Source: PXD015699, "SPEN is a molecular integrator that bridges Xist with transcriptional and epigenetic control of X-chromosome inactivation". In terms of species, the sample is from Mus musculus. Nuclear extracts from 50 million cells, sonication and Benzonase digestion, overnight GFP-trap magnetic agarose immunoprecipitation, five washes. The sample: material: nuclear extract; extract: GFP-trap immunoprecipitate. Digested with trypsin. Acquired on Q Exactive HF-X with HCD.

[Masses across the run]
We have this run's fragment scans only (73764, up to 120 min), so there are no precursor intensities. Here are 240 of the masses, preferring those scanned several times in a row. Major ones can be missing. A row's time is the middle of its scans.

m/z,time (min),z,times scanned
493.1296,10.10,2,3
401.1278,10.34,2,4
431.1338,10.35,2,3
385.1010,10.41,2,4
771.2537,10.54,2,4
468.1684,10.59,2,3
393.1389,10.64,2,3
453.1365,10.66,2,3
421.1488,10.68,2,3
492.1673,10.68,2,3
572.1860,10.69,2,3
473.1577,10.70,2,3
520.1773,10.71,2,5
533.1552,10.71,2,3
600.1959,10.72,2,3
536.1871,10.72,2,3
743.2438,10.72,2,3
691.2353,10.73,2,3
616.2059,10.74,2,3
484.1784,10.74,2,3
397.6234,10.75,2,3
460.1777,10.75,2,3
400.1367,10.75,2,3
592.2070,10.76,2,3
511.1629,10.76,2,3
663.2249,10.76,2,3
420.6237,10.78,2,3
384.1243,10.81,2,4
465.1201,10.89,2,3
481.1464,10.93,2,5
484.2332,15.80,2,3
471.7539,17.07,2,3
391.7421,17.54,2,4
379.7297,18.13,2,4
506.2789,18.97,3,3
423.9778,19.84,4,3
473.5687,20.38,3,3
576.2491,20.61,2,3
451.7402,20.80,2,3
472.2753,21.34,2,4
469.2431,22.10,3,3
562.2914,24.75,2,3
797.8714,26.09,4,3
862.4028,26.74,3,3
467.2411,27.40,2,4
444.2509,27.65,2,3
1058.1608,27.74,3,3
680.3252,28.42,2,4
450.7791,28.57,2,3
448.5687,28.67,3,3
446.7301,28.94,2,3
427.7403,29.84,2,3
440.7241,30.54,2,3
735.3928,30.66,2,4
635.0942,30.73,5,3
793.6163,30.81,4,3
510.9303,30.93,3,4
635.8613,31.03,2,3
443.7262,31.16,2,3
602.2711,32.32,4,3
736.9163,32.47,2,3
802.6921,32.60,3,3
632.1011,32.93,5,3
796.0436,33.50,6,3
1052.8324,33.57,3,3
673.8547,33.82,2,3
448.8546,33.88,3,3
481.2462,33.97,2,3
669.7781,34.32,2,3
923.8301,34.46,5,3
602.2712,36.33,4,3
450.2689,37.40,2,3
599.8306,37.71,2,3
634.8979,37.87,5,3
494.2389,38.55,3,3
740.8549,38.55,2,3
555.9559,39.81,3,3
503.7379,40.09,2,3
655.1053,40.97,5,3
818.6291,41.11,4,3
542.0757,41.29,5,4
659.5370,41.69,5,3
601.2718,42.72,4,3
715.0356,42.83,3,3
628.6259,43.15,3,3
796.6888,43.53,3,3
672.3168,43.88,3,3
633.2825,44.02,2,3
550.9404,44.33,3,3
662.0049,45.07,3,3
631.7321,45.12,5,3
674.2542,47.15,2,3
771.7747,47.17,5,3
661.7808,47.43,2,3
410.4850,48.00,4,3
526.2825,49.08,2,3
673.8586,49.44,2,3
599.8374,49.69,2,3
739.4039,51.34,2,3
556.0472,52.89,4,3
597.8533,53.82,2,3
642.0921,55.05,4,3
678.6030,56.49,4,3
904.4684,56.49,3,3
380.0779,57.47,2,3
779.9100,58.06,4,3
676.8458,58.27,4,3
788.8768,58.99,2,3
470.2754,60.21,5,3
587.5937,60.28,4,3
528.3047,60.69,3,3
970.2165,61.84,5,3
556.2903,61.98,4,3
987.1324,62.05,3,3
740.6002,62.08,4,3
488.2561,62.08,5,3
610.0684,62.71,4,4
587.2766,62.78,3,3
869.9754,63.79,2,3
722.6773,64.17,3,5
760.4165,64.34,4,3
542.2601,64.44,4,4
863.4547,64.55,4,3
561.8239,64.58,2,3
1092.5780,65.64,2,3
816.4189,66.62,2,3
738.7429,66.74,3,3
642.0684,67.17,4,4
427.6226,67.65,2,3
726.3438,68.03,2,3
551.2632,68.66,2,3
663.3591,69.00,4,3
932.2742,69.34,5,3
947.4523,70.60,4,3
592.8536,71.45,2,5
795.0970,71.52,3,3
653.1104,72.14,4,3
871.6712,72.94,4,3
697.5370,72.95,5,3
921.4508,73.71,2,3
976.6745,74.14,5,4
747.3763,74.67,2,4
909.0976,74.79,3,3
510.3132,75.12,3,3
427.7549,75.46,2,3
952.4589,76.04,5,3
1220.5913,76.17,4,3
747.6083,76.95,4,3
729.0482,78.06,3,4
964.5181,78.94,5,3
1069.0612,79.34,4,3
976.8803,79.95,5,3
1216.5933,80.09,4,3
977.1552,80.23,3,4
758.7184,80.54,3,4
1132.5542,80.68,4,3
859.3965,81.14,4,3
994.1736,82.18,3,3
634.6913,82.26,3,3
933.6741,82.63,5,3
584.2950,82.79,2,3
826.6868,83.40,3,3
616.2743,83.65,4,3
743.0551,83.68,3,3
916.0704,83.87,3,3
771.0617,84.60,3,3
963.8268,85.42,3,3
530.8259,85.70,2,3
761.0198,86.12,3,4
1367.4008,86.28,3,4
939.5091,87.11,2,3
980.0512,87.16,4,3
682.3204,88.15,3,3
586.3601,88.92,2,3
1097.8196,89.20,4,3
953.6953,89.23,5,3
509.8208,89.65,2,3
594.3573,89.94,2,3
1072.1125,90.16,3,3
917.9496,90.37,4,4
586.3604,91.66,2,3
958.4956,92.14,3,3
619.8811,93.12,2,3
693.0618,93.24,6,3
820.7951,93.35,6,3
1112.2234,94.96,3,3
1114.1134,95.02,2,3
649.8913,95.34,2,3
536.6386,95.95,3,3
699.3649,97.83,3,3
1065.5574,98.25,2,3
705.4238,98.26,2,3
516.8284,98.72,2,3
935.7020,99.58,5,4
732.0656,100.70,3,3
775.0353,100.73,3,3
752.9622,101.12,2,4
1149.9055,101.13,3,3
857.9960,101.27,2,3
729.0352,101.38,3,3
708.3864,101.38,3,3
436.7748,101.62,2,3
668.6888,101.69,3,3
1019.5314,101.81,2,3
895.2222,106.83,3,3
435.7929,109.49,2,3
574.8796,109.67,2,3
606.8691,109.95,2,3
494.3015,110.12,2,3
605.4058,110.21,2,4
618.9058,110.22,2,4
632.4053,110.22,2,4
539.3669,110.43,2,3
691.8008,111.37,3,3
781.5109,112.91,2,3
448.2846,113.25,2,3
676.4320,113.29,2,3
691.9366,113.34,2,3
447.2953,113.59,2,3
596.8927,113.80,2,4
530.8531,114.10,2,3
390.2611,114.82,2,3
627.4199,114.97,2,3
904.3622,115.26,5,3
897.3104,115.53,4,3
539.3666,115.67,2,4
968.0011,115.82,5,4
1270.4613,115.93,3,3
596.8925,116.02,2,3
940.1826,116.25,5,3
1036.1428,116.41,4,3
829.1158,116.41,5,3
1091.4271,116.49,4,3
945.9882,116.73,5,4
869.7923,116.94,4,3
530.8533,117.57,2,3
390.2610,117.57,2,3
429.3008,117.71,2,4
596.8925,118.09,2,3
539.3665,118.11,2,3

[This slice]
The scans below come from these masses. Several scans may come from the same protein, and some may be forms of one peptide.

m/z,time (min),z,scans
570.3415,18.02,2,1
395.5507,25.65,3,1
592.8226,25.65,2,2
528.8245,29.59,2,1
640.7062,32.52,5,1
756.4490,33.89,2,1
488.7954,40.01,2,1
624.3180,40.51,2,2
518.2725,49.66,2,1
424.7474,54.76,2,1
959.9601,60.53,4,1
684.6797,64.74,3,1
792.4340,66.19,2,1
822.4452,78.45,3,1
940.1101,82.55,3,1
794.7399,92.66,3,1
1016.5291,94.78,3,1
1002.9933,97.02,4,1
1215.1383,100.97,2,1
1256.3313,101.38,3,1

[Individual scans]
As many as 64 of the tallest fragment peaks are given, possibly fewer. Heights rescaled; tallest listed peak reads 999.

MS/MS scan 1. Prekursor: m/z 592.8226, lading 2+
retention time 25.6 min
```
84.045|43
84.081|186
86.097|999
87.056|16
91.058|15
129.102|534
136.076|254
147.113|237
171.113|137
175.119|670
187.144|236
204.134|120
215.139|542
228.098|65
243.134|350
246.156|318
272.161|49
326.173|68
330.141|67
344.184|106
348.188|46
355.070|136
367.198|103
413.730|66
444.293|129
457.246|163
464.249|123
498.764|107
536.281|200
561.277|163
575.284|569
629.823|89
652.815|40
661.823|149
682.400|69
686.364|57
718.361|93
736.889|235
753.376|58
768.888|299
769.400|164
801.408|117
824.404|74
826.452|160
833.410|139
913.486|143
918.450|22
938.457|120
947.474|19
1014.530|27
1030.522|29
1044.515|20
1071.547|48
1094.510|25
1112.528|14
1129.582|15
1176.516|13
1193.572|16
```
Call: LGTSGSTHGLVR
Est. probability: 0.99
Could also be: none in contention
Peaks accounted for: 86.097 (immonium L/I), 171.113 (b2), 175.119 (y1), 272.161 (b3), 413.730 (y8++), 444.293 (y4), 457.246 (y9++), 498.764 (y10-H2O++), 536.281 (y11++), 682.400 (y6), 826.452 (y8), 913.486 (y9), 1014.530 (y10), 1071.547 (y11)

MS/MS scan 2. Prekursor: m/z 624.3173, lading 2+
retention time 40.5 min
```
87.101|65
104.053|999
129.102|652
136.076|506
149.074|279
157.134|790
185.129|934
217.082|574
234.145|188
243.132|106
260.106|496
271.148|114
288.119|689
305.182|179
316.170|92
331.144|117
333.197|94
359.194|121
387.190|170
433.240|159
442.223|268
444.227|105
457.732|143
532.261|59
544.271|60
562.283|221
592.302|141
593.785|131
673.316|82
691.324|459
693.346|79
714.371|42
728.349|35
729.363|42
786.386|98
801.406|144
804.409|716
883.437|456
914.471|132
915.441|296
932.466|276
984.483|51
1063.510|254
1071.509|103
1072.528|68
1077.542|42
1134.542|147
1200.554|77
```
Call: LAMQLEEQASK
Est. probability: 0.99
Could also be: none in contention
Peaks accounted for: 104.053 (immonium M), 129.102 (y1-H2O), 157.134 (a2), 185.129 (b2), 234.145 (y2), 243.132 (int(LE)), 260.106 (int(MQ)), 305.182 (y3), 316.170 (b3), 331.144 (int(AMQ)), 433.240 (y4), 444.227 (b4), 457.732 (y8-H2O++), 532.261 (y9++), 544.271 (y5-H2O), 562.283 (y5), 673.316 (y6-H2O), 691.324 (y6), 804.409 (y7), 915.441 (y8-NH3), 932.466 (y8), 1063.510 (y9), 1134.542 (y10)

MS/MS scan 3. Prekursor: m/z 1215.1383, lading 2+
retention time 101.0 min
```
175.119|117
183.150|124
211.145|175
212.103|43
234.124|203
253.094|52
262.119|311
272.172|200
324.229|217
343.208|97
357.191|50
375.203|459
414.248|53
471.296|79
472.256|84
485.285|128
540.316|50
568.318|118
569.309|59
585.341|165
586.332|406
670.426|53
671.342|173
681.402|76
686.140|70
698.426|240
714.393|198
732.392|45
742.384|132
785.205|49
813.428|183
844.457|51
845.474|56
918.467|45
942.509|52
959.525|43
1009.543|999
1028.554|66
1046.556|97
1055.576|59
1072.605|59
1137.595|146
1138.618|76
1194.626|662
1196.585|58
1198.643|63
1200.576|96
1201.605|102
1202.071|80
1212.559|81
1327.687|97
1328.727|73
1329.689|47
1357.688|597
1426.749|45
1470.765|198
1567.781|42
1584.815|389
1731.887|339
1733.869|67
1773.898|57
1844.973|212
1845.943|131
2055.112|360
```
Call: no peptide assigned
Several fragments fit a peptide of similar m/z: NFLPILFNLYGQPVAAGEAAAPR (2+), giving 175.119 (y1), 262.119 (b2), 272.172 (y2), 343.208 (y3), 375.203 (b3), 414.248 (y4), 472.256 (b4), 485.285 (y5), 585.341 (b5), 671.342 (y7), 698.426 (b6), 742.384 (y8), 1009.543 (y11), 1137.595 (y12), 1194.626 (y13), 1357.688 (y14), 1470.765 (y15), 1584.815 (y16), 1731.887 (y17), 1844.973 (y18), 2055.112 (y20)

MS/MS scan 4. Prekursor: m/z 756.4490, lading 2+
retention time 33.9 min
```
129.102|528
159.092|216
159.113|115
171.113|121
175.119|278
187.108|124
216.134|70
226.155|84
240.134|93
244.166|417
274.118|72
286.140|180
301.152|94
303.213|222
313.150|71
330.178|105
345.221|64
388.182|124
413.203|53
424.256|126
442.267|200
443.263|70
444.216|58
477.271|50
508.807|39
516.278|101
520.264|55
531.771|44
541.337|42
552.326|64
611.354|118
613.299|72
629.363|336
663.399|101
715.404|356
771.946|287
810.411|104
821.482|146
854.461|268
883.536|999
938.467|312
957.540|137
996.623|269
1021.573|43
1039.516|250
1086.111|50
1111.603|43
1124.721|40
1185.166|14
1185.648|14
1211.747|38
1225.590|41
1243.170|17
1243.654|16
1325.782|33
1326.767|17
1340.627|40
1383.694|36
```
Call: SVNSKIPALKEGLR
Est. probability: 0.99
Could also be: none in contention
Peaks accounted for: 159.113 (a2), 175.119 (y1), 187.108 (b2), 301.152 (b3), 330.178 (int(NSK)), 345.221 (y3), 388.182 (b4), 442.267 (y8++), 443.263 (int(NSKI)), 516.278 (b5), 611.354 (b6-H2O), 629.363 (b6), 663.399 (y12++), 883.536 (y8), 996.623 (y9), 1124.721 (y10), 1211.747 (y11), 1325.782 (y12)
Looks chimeric with: VADWTGATYQDKR (2+), giving 171.113 (b2), 286.140 (b3), 303.213 (y2), 810.411 (y6), 938.467 (y8), 1039.516 (y9), 1225.590 (y10), 1340.627 (y11)

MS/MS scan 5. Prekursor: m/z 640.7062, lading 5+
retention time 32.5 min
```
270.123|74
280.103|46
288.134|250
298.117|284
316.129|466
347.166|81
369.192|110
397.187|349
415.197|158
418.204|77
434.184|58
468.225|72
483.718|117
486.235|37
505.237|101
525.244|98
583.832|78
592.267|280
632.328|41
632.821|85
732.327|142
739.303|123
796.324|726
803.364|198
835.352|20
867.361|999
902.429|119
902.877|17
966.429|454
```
Call: no reliable match

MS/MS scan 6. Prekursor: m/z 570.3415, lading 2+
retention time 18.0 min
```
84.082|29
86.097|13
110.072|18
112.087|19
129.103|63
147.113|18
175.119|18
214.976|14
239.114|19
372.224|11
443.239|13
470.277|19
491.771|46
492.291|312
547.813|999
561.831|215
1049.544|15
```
Call: unknown

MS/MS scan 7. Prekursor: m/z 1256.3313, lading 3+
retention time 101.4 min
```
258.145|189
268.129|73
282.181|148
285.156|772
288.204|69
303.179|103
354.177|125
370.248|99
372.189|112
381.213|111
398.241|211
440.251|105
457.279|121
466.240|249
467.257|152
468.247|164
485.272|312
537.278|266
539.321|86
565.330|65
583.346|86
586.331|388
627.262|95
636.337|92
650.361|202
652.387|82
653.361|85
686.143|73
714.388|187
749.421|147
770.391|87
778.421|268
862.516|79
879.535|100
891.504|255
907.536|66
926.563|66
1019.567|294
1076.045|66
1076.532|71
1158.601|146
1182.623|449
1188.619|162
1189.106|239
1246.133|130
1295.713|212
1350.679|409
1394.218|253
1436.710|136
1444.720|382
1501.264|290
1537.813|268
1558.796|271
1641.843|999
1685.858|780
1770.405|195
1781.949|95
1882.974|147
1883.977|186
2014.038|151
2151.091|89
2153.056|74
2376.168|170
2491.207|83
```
Call: NIGLSPALLTSPINPQHMTMLNQLYQLQLAYQR
Est. probability: 0.99
Could also be: none in contention
Peaks accounted for: 258.145 (int(GLS)), 268.129 (b3-NH3), 282.181 (int(PAL)), 285.156 (b3), 303.179 (y2), 381.213 (b4-NH3), 398.241 (b4), 457.279 (a5), 466.240 (y3), 467.257 (b5-H2O), 468.247 (b5-NH3), 485.272 (b5), 537.278 (y4), 583.346 (int(PALLTS)), 636.337 (b7-NH3), 650.361 (y5), 653.361 (b7), 749.421 (b8-NH3), 778.421 (y6), 862.516 (b9-NH3), 879.535 (b9), 891.504 (y7), 1019.567 (y8), 1076.045 (y17++), 1182.623 (y9), 1188.619 (y19++), 1295.713 (y10), 1350.679 (y22++), 1394.218 (y23++), 1444.720 (y24++), 1501.264 (y25++), 1537.813 (y12), 1641.843 (y28++), 1770.405 (y31++), 1781.949 (y14), 1882.974 (y15), 1883.977 (y15 iso1), 2014.038 (y16), 2151.091 (y17), 2376.168 (y19)

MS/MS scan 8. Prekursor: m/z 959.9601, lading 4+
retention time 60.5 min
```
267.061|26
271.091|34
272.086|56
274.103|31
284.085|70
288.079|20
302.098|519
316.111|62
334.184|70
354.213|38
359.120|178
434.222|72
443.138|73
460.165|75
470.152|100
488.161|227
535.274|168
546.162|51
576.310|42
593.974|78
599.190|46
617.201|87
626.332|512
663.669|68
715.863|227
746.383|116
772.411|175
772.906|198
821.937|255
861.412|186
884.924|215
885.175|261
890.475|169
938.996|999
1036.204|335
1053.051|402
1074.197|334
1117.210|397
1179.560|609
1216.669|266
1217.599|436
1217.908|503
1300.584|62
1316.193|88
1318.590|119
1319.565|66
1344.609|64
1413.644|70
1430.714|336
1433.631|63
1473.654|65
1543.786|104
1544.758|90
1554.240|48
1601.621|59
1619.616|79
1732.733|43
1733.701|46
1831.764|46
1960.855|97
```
Call: DADGEEDDTEEAKTLIVEPHVIPNRGPYPYNQPK
Est. probability: 0.90
Could also be: none in contention
Peaks accounted for: 274.103 (a3), 284.085 (b3-H2O), 302.098 (b3), 316.111 (int(GEE)), 354.213 (y3-H2O), 359.120 (b4), 460.165 (a5), 470.152 (b5-H2O), 488.161 (b5), 593.974 (y15+++), 599.190 (b6-H2O), 617.201 (b6), 626.332 (y16+++), 715.863 (y12++), 746.383 (y6), 772.411 (y13++), 821.937 (y14++), 890.475 (y15++), 938.996 (y16++), 1053.051 (y18++), 1074.197 (y28+++), 1117.210 (y29+++), 1216.669 (y21++), 1217.599 (y32+++), 1300.584 (b24-H2O++), 1430.714 (y12), 1543.786 (y13), 1601.621 (b15-H2O), 1732.733 (b16), 1960.855 (b18)

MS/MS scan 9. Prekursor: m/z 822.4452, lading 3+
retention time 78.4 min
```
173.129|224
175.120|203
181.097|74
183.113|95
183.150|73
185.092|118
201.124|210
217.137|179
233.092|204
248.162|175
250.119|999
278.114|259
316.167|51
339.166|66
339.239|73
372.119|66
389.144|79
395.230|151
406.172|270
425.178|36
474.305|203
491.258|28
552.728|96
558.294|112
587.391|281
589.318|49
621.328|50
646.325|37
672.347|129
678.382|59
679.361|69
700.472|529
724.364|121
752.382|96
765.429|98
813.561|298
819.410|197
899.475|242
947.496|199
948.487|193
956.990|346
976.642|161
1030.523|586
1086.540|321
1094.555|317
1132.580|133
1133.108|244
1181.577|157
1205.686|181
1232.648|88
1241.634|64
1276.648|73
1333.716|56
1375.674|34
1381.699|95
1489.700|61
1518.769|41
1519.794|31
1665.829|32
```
Call: VTTVDRFQGQQNDYILLSLVR
Est. probability: 0.99
Could also be: none in contention
Peaks accounted for: 173.129 (a2), 175.120 (y1), 183.113 (b2-H2O), 201.124 (b2), 474.305 (y4), 587.391 (y5), 700.472 (y6), 813.561 (y7), 947.496 (b8), 1132.580 (b10), 1133.108 (y19++), 1205.686 (y10), 1489.700 (b13)

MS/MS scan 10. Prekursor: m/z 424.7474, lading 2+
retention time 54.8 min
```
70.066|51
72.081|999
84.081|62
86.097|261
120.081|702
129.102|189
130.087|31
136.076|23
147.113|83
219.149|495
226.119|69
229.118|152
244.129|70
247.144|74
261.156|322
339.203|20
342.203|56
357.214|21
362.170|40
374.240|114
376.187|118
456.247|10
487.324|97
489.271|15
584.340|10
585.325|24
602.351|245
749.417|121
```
Call: VFDLLNK
Est. probability: 0.99
Could also be: none in contention
Peaks accounted for: 72.081 (immonium V), 84.081 (immonium K-NH3), 86.097 (immonium L/I), 120.081 (immonium F), 129.102 (y1-H2O), 130.087 (y1-NH3), 147.113 (y1), 219.149 (a2), 229.118 (int(DL)), 244.129 (y2-NH3), 247.144 (b2), 261.156 (y2), 342.203 (int(DLL)), 357.214 (y3-NH3), 362.170 (b3), 374.240 (y3), 376.187 (int(FDL)), 456.247 (int(DLLN)), 487.324 (y4), 489.271 (int(FDLL)), 584.340 (y5-H2O), 585.325 (y5-NH3), 602.351 (y5), 749.417 (y6)

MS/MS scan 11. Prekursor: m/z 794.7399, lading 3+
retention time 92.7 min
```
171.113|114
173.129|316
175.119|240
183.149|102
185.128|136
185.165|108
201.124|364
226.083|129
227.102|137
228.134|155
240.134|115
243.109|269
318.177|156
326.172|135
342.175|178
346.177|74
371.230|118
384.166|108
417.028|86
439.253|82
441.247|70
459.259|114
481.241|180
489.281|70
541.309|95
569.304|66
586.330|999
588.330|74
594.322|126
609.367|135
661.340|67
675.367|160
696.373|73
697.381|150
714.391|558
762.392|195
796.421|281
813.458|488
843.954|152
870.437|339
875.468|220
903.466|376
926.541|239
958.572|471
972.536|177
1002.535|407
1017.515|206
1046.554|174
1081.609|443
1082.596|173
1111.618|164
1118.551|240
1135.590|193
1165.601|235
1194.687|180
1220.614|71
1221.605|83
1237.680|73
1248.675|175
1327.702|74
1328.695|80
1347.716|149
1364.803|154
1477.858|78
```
Call: YRNLNLEVYVTFFEIYNGK
Est. probability: 0.99
Could also be: none in contention
Peaks accounted for: 318.177 (y3), 481.241 (y4), 594.322 (y5), 661.340 (b5), 870.437 (y7), 875.468 (a7), 903.466 (b7), 1002.535 (b8), 1017.515 (y8), 1118.551 (y9), 1165.601 (b9), 1347.716 (b11-H2O)
Looks chimeric with: NQVLYSTMLVFFK (2+), giving 243.109 (b2), 342.175 (b3), 441.247 (y3), 1135.590 (y9), 1248.675 (y10)

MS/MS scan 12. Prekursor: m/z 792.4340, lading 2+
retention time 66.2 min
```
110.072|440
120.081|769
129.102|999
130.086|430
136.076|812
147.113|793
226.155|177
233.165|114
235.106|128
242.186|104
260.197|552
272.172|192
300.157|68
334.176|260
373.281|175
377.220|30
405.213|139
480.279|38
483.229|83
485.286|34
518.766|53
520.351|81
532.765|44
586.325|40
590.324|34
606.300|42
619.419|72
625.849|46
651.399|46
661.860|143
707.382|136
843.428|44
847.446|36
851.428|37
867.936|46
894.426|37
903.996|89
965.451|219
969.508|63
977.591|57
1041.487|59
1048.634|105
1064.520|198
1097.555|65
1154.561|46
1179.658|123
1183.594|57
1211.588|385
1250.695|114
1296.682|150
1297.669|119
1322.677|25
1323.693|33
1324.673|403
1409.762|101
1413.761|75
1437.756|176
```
Call: GIYAMASRDVFLLK
Est. probability: 0.99
Could also be: none in contention
Peaks accounted for: 120.081 (immonium F), 129.102 (y1-H2O), 130.086 (y1-NH3), 136.076 (immonium Y), 147.113 (y1), 235.106 (int(YA)), 242.186 (y2-H2O), 260.197 (y2), 334.176 (b3), 373.281 (y3), 377.220 (a4), 405.213 (b4), 483.229 (b9++), 520.351 (y4), 532.765 (b10++), 606.300 (b11++), 619.419 (y5), 625.849 (y11++), 707.382 (y12++), 965.451 (b9), 1064.520 (b10), 1179.658 (y10), 1183.594 (a11), 1211.588 (b11), 1250.695 (y11), 1296.682 (a12), 1324.673 (b12), 1409.762 (a13), 1413.761 (y12), 1437.756 (b13)

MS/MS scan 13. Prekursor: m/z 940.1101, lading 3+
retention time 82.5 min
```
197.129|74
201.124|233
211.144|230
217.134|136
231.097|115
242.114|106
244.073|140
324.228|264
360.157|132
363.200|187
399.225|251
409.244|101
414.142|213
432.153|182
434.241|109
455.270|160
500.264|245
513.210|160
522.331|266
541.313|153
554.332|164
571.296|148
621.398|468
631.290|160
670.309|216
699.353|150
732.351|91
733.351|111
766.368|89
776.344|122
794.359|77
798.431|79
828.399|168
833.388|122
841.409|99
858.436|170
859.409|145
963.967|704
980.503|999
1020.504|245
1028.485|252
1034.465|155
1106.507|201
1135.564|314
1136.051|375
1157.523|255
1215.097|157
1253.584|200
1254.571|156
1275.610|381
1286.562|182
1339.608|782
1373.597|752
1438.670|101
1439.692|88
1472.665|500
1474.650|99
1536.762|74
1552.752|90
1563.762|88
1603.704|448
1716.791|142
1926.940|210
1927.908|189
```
Call: ASCSTVTELPLLMVSEEAEEQAHSTR
Est. probability: 0.99
Could also be: none in contention
Peaks accounted for: 244.073 (b3-H2O), 324.228 (int(LPL)), 363.200 (y3), 432.153 (b5-H2O), 455.270 (int(PLLM)), 500.264 (y4), 571.296 (y5), 699.353 (y6), 828.399 (y7), 963.967 (y17++), 1020.504 (y18++), 1028.485 (y9), 1135.564 (y20++), 1157.523 (y10), 1286.562 (y11), 1373.597 (y12), 1472.665 (y13), 1603.704 (y14), 1716.791 (y15), 1926.940 (y17)

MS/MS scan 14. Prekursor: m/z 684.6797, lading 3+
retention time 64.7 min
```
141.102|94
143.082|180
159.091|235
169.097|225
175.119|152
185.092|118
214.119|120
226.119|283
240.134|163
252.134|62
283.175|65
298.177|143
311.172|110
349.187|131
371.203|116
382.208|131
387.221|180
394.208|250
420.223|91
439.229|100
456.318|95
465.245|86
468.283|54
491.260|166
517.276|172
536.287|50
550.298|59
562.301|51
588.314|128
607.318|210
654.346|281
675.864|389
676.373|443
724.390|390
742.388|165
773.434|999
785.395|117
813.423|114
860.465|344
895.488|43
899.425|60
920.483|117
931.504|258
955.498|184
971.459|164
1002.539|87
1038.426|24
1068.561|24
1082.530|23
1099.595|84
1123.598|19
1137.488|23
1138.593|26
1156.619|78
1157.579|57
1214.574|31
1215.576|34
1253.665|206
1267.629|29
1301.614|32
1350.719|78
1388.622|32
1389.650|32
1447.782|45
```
Call: SPLLGPVSSGWGEMPSVHSK
Est. probability: 0.99
Could also be: none in contention
Peaks accounted for: 159.091 (immonium W), 185.092 (b2), 298.177 (b3), 371.203 (y3), 468.283 (b5), 785.395 (y7), 895.488 (b10), 971.459 (y9), 1138.593 (b12), 1214.574 (y11), 1215.576 (y11 iso1), 1267.629 (b13), 1388.622 (y13)
Looks chimeric with: AAAPAPQPPPGPAASPGSLLMR (3+), giving 143.082 (b2), 175.119 (y1), 214.119 (b3), 311.172 (b4), 382.208 (b5), 607.318 (b7), 773.434 (y7), 860.465 (y8), 931.504 (y9), 955.498 (b11), 1002.539 (y10), 1099.595 (y11), 1156.619 (y12), 1253.665 (y13), 1350.719 (y14)

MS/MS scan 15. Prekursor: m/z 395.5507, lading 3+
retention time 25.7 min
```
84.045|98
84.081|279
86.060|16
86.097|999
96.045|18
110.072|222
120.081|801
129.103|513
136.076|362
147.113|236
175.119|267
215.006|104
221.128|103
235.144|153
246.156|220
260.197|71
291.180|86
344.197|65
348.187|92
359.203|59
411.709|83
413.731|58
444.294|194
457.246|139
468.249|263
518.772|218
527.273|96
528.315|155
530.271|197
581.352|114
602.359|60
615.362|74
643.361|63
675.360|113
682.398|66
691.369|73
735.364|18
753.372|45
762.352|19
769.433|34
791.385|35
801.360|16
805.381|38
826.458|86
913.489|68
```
The same neutral mass as scan 1, in a different charge state and at about the same time. The peaks in common include that scan's y1, y4, y6, y8, y8++, y9 and y9++.
Call: LGTSGSTHGLVR
Est. probability: 0.99
Could also be: none in contention
Peaks accounted for: 86.097 (immonium L/I), 110.072 (immonium H), 175.119 (y1), 291.180 (y5++), 413.731 (y8++), 444.294 (y4), 457.246 (y9++), 527.273 (y11-H2O++), 581.352 (y5), 682.398 (y6), 769.433 (y7), 826.458 (y8), 913.489 (y9)

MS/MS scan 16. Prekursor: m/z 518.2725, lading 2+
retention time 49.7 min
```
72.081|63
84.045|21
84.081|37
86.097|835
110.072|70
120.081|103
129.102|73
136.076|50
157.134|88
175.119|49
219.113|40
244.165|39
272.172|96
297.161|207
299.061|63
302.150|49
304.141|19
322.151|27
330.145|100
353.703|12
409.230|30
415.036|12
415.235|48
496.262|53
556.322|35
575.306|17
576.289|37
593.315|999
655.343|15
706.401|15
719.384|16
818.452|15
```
Call: (pyro)-QFAIPSHPR
Est. probability: 0.99
Could also be: none in contention
Peaks accounted for: 84.045 (a1), 86.097 (immonium L/I), 110.072 (immonium H), 120.081 (immonium F), 175.119 (y1), 219.113 (int(FA)), 272.172 (y2), 297.161 (y5++), 302.150 (a3), 304.141 (int(PSH-H2O)), 322.151 (int(PSH)), 330.145 (b3), 353.703 (y6++), 409.230 (y3), 496.262 (y4), 575.306 (y5-H2O), 576.289 (y5-NH3), 593.315 (y5), 706.401 (y6)

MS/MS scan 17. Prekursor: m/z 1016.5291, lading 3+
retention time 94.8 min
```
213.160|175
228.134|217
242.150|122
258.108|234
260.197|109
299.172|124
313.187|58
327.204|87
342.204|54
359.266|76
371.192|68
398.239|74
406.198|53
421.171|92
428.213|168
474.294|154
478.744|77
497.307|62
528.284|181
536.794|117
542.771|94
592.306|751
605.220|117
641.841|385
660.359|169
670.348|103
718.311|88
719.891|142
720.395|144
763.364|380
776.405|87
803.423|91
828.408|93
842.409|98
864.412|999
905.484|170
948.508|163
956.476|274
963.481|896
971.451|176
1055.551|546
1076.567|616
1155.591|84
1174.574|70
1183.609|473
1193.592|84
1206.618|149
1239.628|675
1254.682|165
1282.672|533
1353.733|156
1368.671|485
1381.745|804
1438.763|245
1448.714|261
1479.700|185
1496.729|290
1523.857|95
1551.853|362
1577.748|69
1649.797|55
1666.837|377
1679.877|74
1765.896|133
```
Call: VLEDSRQQVQVVGLQEYLVTCADDVIK
Est. probability: 0.99
Could also be: none in contention
Peaks accounted for: 213.160 (b2), 228.134 (int(QV)), 242.150 (int(LQ)), 258.108 (int(QE)), 260.197 (y2), 299.172 (int(GLQ)), 327.204 (int(VQV)), 342.204 (b3), 359.266 (y3), 371.192 (int(LQE)), 398.239 (int(VGLQ)), 406.198 (b7-NH3++), 421.171 (int(QEY)), 428.213 (int(GLQE)), 474.294 (y4), 478.744 (b8++), 528.284 (b9++), 592.306 (b10++), 641.841 (b11++), 660.359 (y6), 719.891 (b13++), 720.395 (b13++ iso1), 763.364 (y7), 864.412 (y8), 956.476 (b8), 963.481 (y9), 1055.551 (b9), 1076.567 (y10), 1183.609 (b10), 1239.628 (y11), 1254.682 (a11), 1282.672 (b11), 1368.671 (y12), 1381.745 (b12), 1438.763 (b13), 1479.700 (y13-NH3), 1496.729 (y13), 1523.857 (a14), 1551.853 (b14), 1649.797 (y15-NH3), 1666.837 (y15), 1765.896 (y16)
Looks chimeric with: KIGYNPDTVAFVPISGWNGDNMLEPSANMPWFKGWK (4+), giving 948.508 (y7), 1193.592 (y9), 1206.618 (b11), 1448.714 (y12), 1577.748 (y13)

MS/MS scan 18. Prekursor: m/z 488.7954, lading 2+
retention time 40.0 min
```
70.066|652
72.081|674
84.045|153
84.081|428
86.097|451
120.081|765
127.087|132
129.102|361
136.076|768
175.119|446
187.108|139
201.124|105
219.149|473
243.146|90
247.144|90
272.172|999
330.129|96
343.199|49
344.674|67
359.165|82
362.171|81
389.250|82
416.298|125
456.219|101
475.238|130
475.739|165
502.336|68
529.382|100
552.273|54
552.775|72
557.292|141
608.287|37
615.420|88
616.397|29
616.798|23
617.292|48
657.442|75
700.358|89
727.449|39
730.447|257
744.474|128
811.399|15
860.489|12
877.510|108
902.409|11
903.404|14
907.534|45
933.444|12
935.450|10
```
Compared with scan 10, the neutral mass is about 128.10 Da heavier. Shared peaks include that scan's b2 and b3. Moved by the same mass: that scan's y2 to 389.250 (y3 here), y3 to 502.336 (y4 here), y4 to 615.420 (y5 here), y5 to 730.447 (y6 here), y6 to 877.510 (y7 here).
Call: VFDLLNKK
Est. probability: 0.99
Could also be: none in contention
Peaks accounted for: 72.081 (immonium V), 84.081 (immonium K-NH3), 86.097 (immonium L/I), 120.081 (immonium F), 129.102 (y1-H2O), 219.149 (a2), 247.144 (b2), 362.171 (b3), 389.250 (y3), 502.336 (y4), 615.420 (y5), 730.447 (y6), 860.489 (y7-NH3), 877.510 (y7)
Looks chimeric with: KDVDVYSQILRK (3+), giving 343.199 (b3), 416.298 (y3), 529.382 (y4), 557.292 (b5), 657.442 (y5), 744.474 (y6), 907.534 (y7), 935.450 (b8)

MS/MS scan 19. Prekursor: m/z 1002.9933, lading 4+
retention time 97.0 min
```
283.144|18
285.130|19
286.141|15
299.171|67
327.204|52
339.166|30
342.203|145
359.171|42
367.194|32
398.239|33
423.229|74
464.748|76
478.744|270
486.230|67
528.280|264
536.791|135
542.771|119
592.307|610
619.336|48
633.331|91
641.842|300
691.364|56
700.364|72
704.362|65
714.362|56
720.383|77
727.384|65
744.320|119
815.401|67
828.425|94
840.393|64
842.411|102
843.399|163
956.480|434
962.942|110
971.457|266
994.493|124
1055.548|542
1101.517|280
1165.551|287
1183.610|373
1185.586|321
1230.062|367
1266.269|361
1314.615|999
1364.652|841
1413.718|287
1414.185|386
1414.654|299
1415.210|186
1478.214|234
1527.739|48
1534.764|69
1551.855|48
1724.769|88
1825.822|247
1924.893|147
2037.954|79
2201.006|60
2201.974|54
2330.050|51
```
Call: VLEDSRQQVQVVGLQEYLVTCADDVIKM(ox)INMGS(-h2o)ACR
Est. probability: 0.10
Could also be: VLEDSRQQVQVVGLQEYLVTCAD(-h2o)DVIKM(ox)INMGSACR (0.10); VLEDSRQQVQVVGLQEYLVTCADD(-h2o)VIKM(ox)INMGSACR (0.10); another sequence or form (0.70)
The fragments leave the site open.
Peaks accounted for (first sequence): 299.171 (int(GLQ)), 327.204 (int(VQV)), 342.203 (b3), 398.239 (int(VGLQ)), 478.744 (b8++), 528.280 (b9++), 592.307 (b10++), 633.331 (b11-NH3++), 641.842 (b11++), 691.364 (b12++), 700.364 (b6), 828.425 (b7), 956.480 (b8), 962.942 (y18++), 1055.548 (b9), 1165.551 (y21++), 1183.610 (b10), 1185.586 (b21-H2O++), 1266.269 (y34+++), 1314.615 (y24++), 1551.855 (b14), 1724.769 (y16), 1825.822 (y17), 1924.893 (y18), 2037.954 (y19), 2201.006 (y20), 2330.050 (y21)

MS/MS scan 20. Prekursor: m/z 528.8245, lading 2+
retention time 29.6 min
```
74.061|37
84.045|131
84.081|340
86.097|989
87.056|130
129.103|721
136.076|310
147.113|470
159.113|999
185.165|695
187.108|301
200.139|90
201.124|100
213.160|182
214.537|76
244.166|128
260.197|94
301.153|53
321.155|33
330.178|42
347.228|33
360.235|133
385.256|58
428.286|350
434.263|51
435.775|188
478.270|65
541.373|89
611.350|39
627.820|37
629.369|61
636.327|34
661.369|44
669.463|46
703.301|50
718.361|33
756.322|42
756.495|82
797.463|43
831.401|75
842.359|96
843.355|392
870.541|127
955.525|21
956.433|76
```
Compared with scan 4, the neutral mass is about 455.25 Da lighter. Shared peaks include scan 4's b2, b3 and b6. Shifted by that mass: that scan's y8 to 428.286 (y4 here), y9 to 541.373 (y5 here), y10 to 669.463 (y6 here), y11 to 756.495 (y7 here), y12 to 870.541 (y8 here).
Call: SVNSKIPALK
Est. probability: 0.99
Could also be: none in contention
Peaks accounted for: 84.081 (immonium K-NH3), 86.097 (immonium L/I), 87.056 (immonium N), 129.103 (y1-H2O), 147.113 (y1), 159.113 (a2), 187.108 (b2), 260.197 (y2), 301.153 (b3), 330.178 (int(NSK)), 428.286 (y4), 435.775 (y8++), 541.373 (y5), 611.350 (b6-H2O), 629.369 (b6), 669.463 (y6), 756.495 (y7), 797.463 (b8), 870.541 (y8)

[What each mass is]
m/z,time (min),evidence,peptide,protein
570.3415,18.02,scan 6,unknown,-
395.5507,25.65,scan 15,LGTSGSTHGLVR,Tnrc6c
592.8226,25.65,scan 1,LGTSGSTHGLVR,Tnrc6c
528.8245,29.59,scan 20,SVNSKIPALK,Kif2c
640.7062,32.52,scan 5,unknown,-
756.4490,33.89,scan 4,SVNSKIPALKEGLR,Kif2c
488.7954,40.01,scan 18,VFDLLNKK,Kif2c
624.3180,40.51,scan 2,LAMQLEEQASK,Kif2c
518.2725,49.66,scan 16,(pyro)-QFAIPSHPR,Kif2c
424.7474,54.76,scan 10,VFDLLNK,Kif2c
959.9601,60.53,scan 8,DADGEEDDTEEAKTLIVEPHVIPNRGPYPYNQPK,Aqr
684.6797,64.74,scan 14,SPLLGPVSSGWGEMPSVHSK,Tnrc6c
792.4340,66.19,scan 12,GIYAMASRDVFLLK,Kif2c
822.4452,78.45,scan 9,VTTVDRFQGQQNDYILLSLVR,Aqr
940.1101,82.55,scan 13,ASCSTVTELPLLMVSEEAEEQAHSTR,Kif2c
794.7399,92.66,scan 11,YRNLNLEVYVTFFEIYNGK,Kif2c
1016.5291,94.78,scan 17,VLEDSRQQVQVVGLQEYLVTCADDVIK,Kif2c
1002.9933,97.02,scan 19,VLEDSRQQVQVVGLQEYLVTCADDVIKM(ox)INMGS(-h2o)ACR (only a guess),"Kif2c, if the peptide is right"
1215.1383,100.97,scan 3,unknown,-
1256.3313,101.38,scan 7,NIGLSPALLTSPINPQHMTMLNQLYQLQLAYQR,Tnrc6c

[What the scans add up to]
- Scans 1, 7, 14 and 15: 3 peptides of Trinucleotide repeat-containing gene 6C protein (Tnrc6c, Q3UHC0). These scans cover residues 789-808, 1131-1163 and 1616-1627 of its 1690 residues.
- Scans 2, 4, 10, 11, 12, 13, 16, 17, 18 and 20: 10 peptides of Kinesin-like protein KIF2C (Kif2c, Q922S8). These scans cover residues 92-105, 139-173, 368-381, 386-412, 417-443 and 702-712 of its 721 residues. Scan 19 may belong here too.
- Scans 8 and 9: 2 peptides of RNA helicase aquarius (Aqr, Q8CFQ3). These scans cover residues 763-796 and 1261-1281 of its 1481 residues.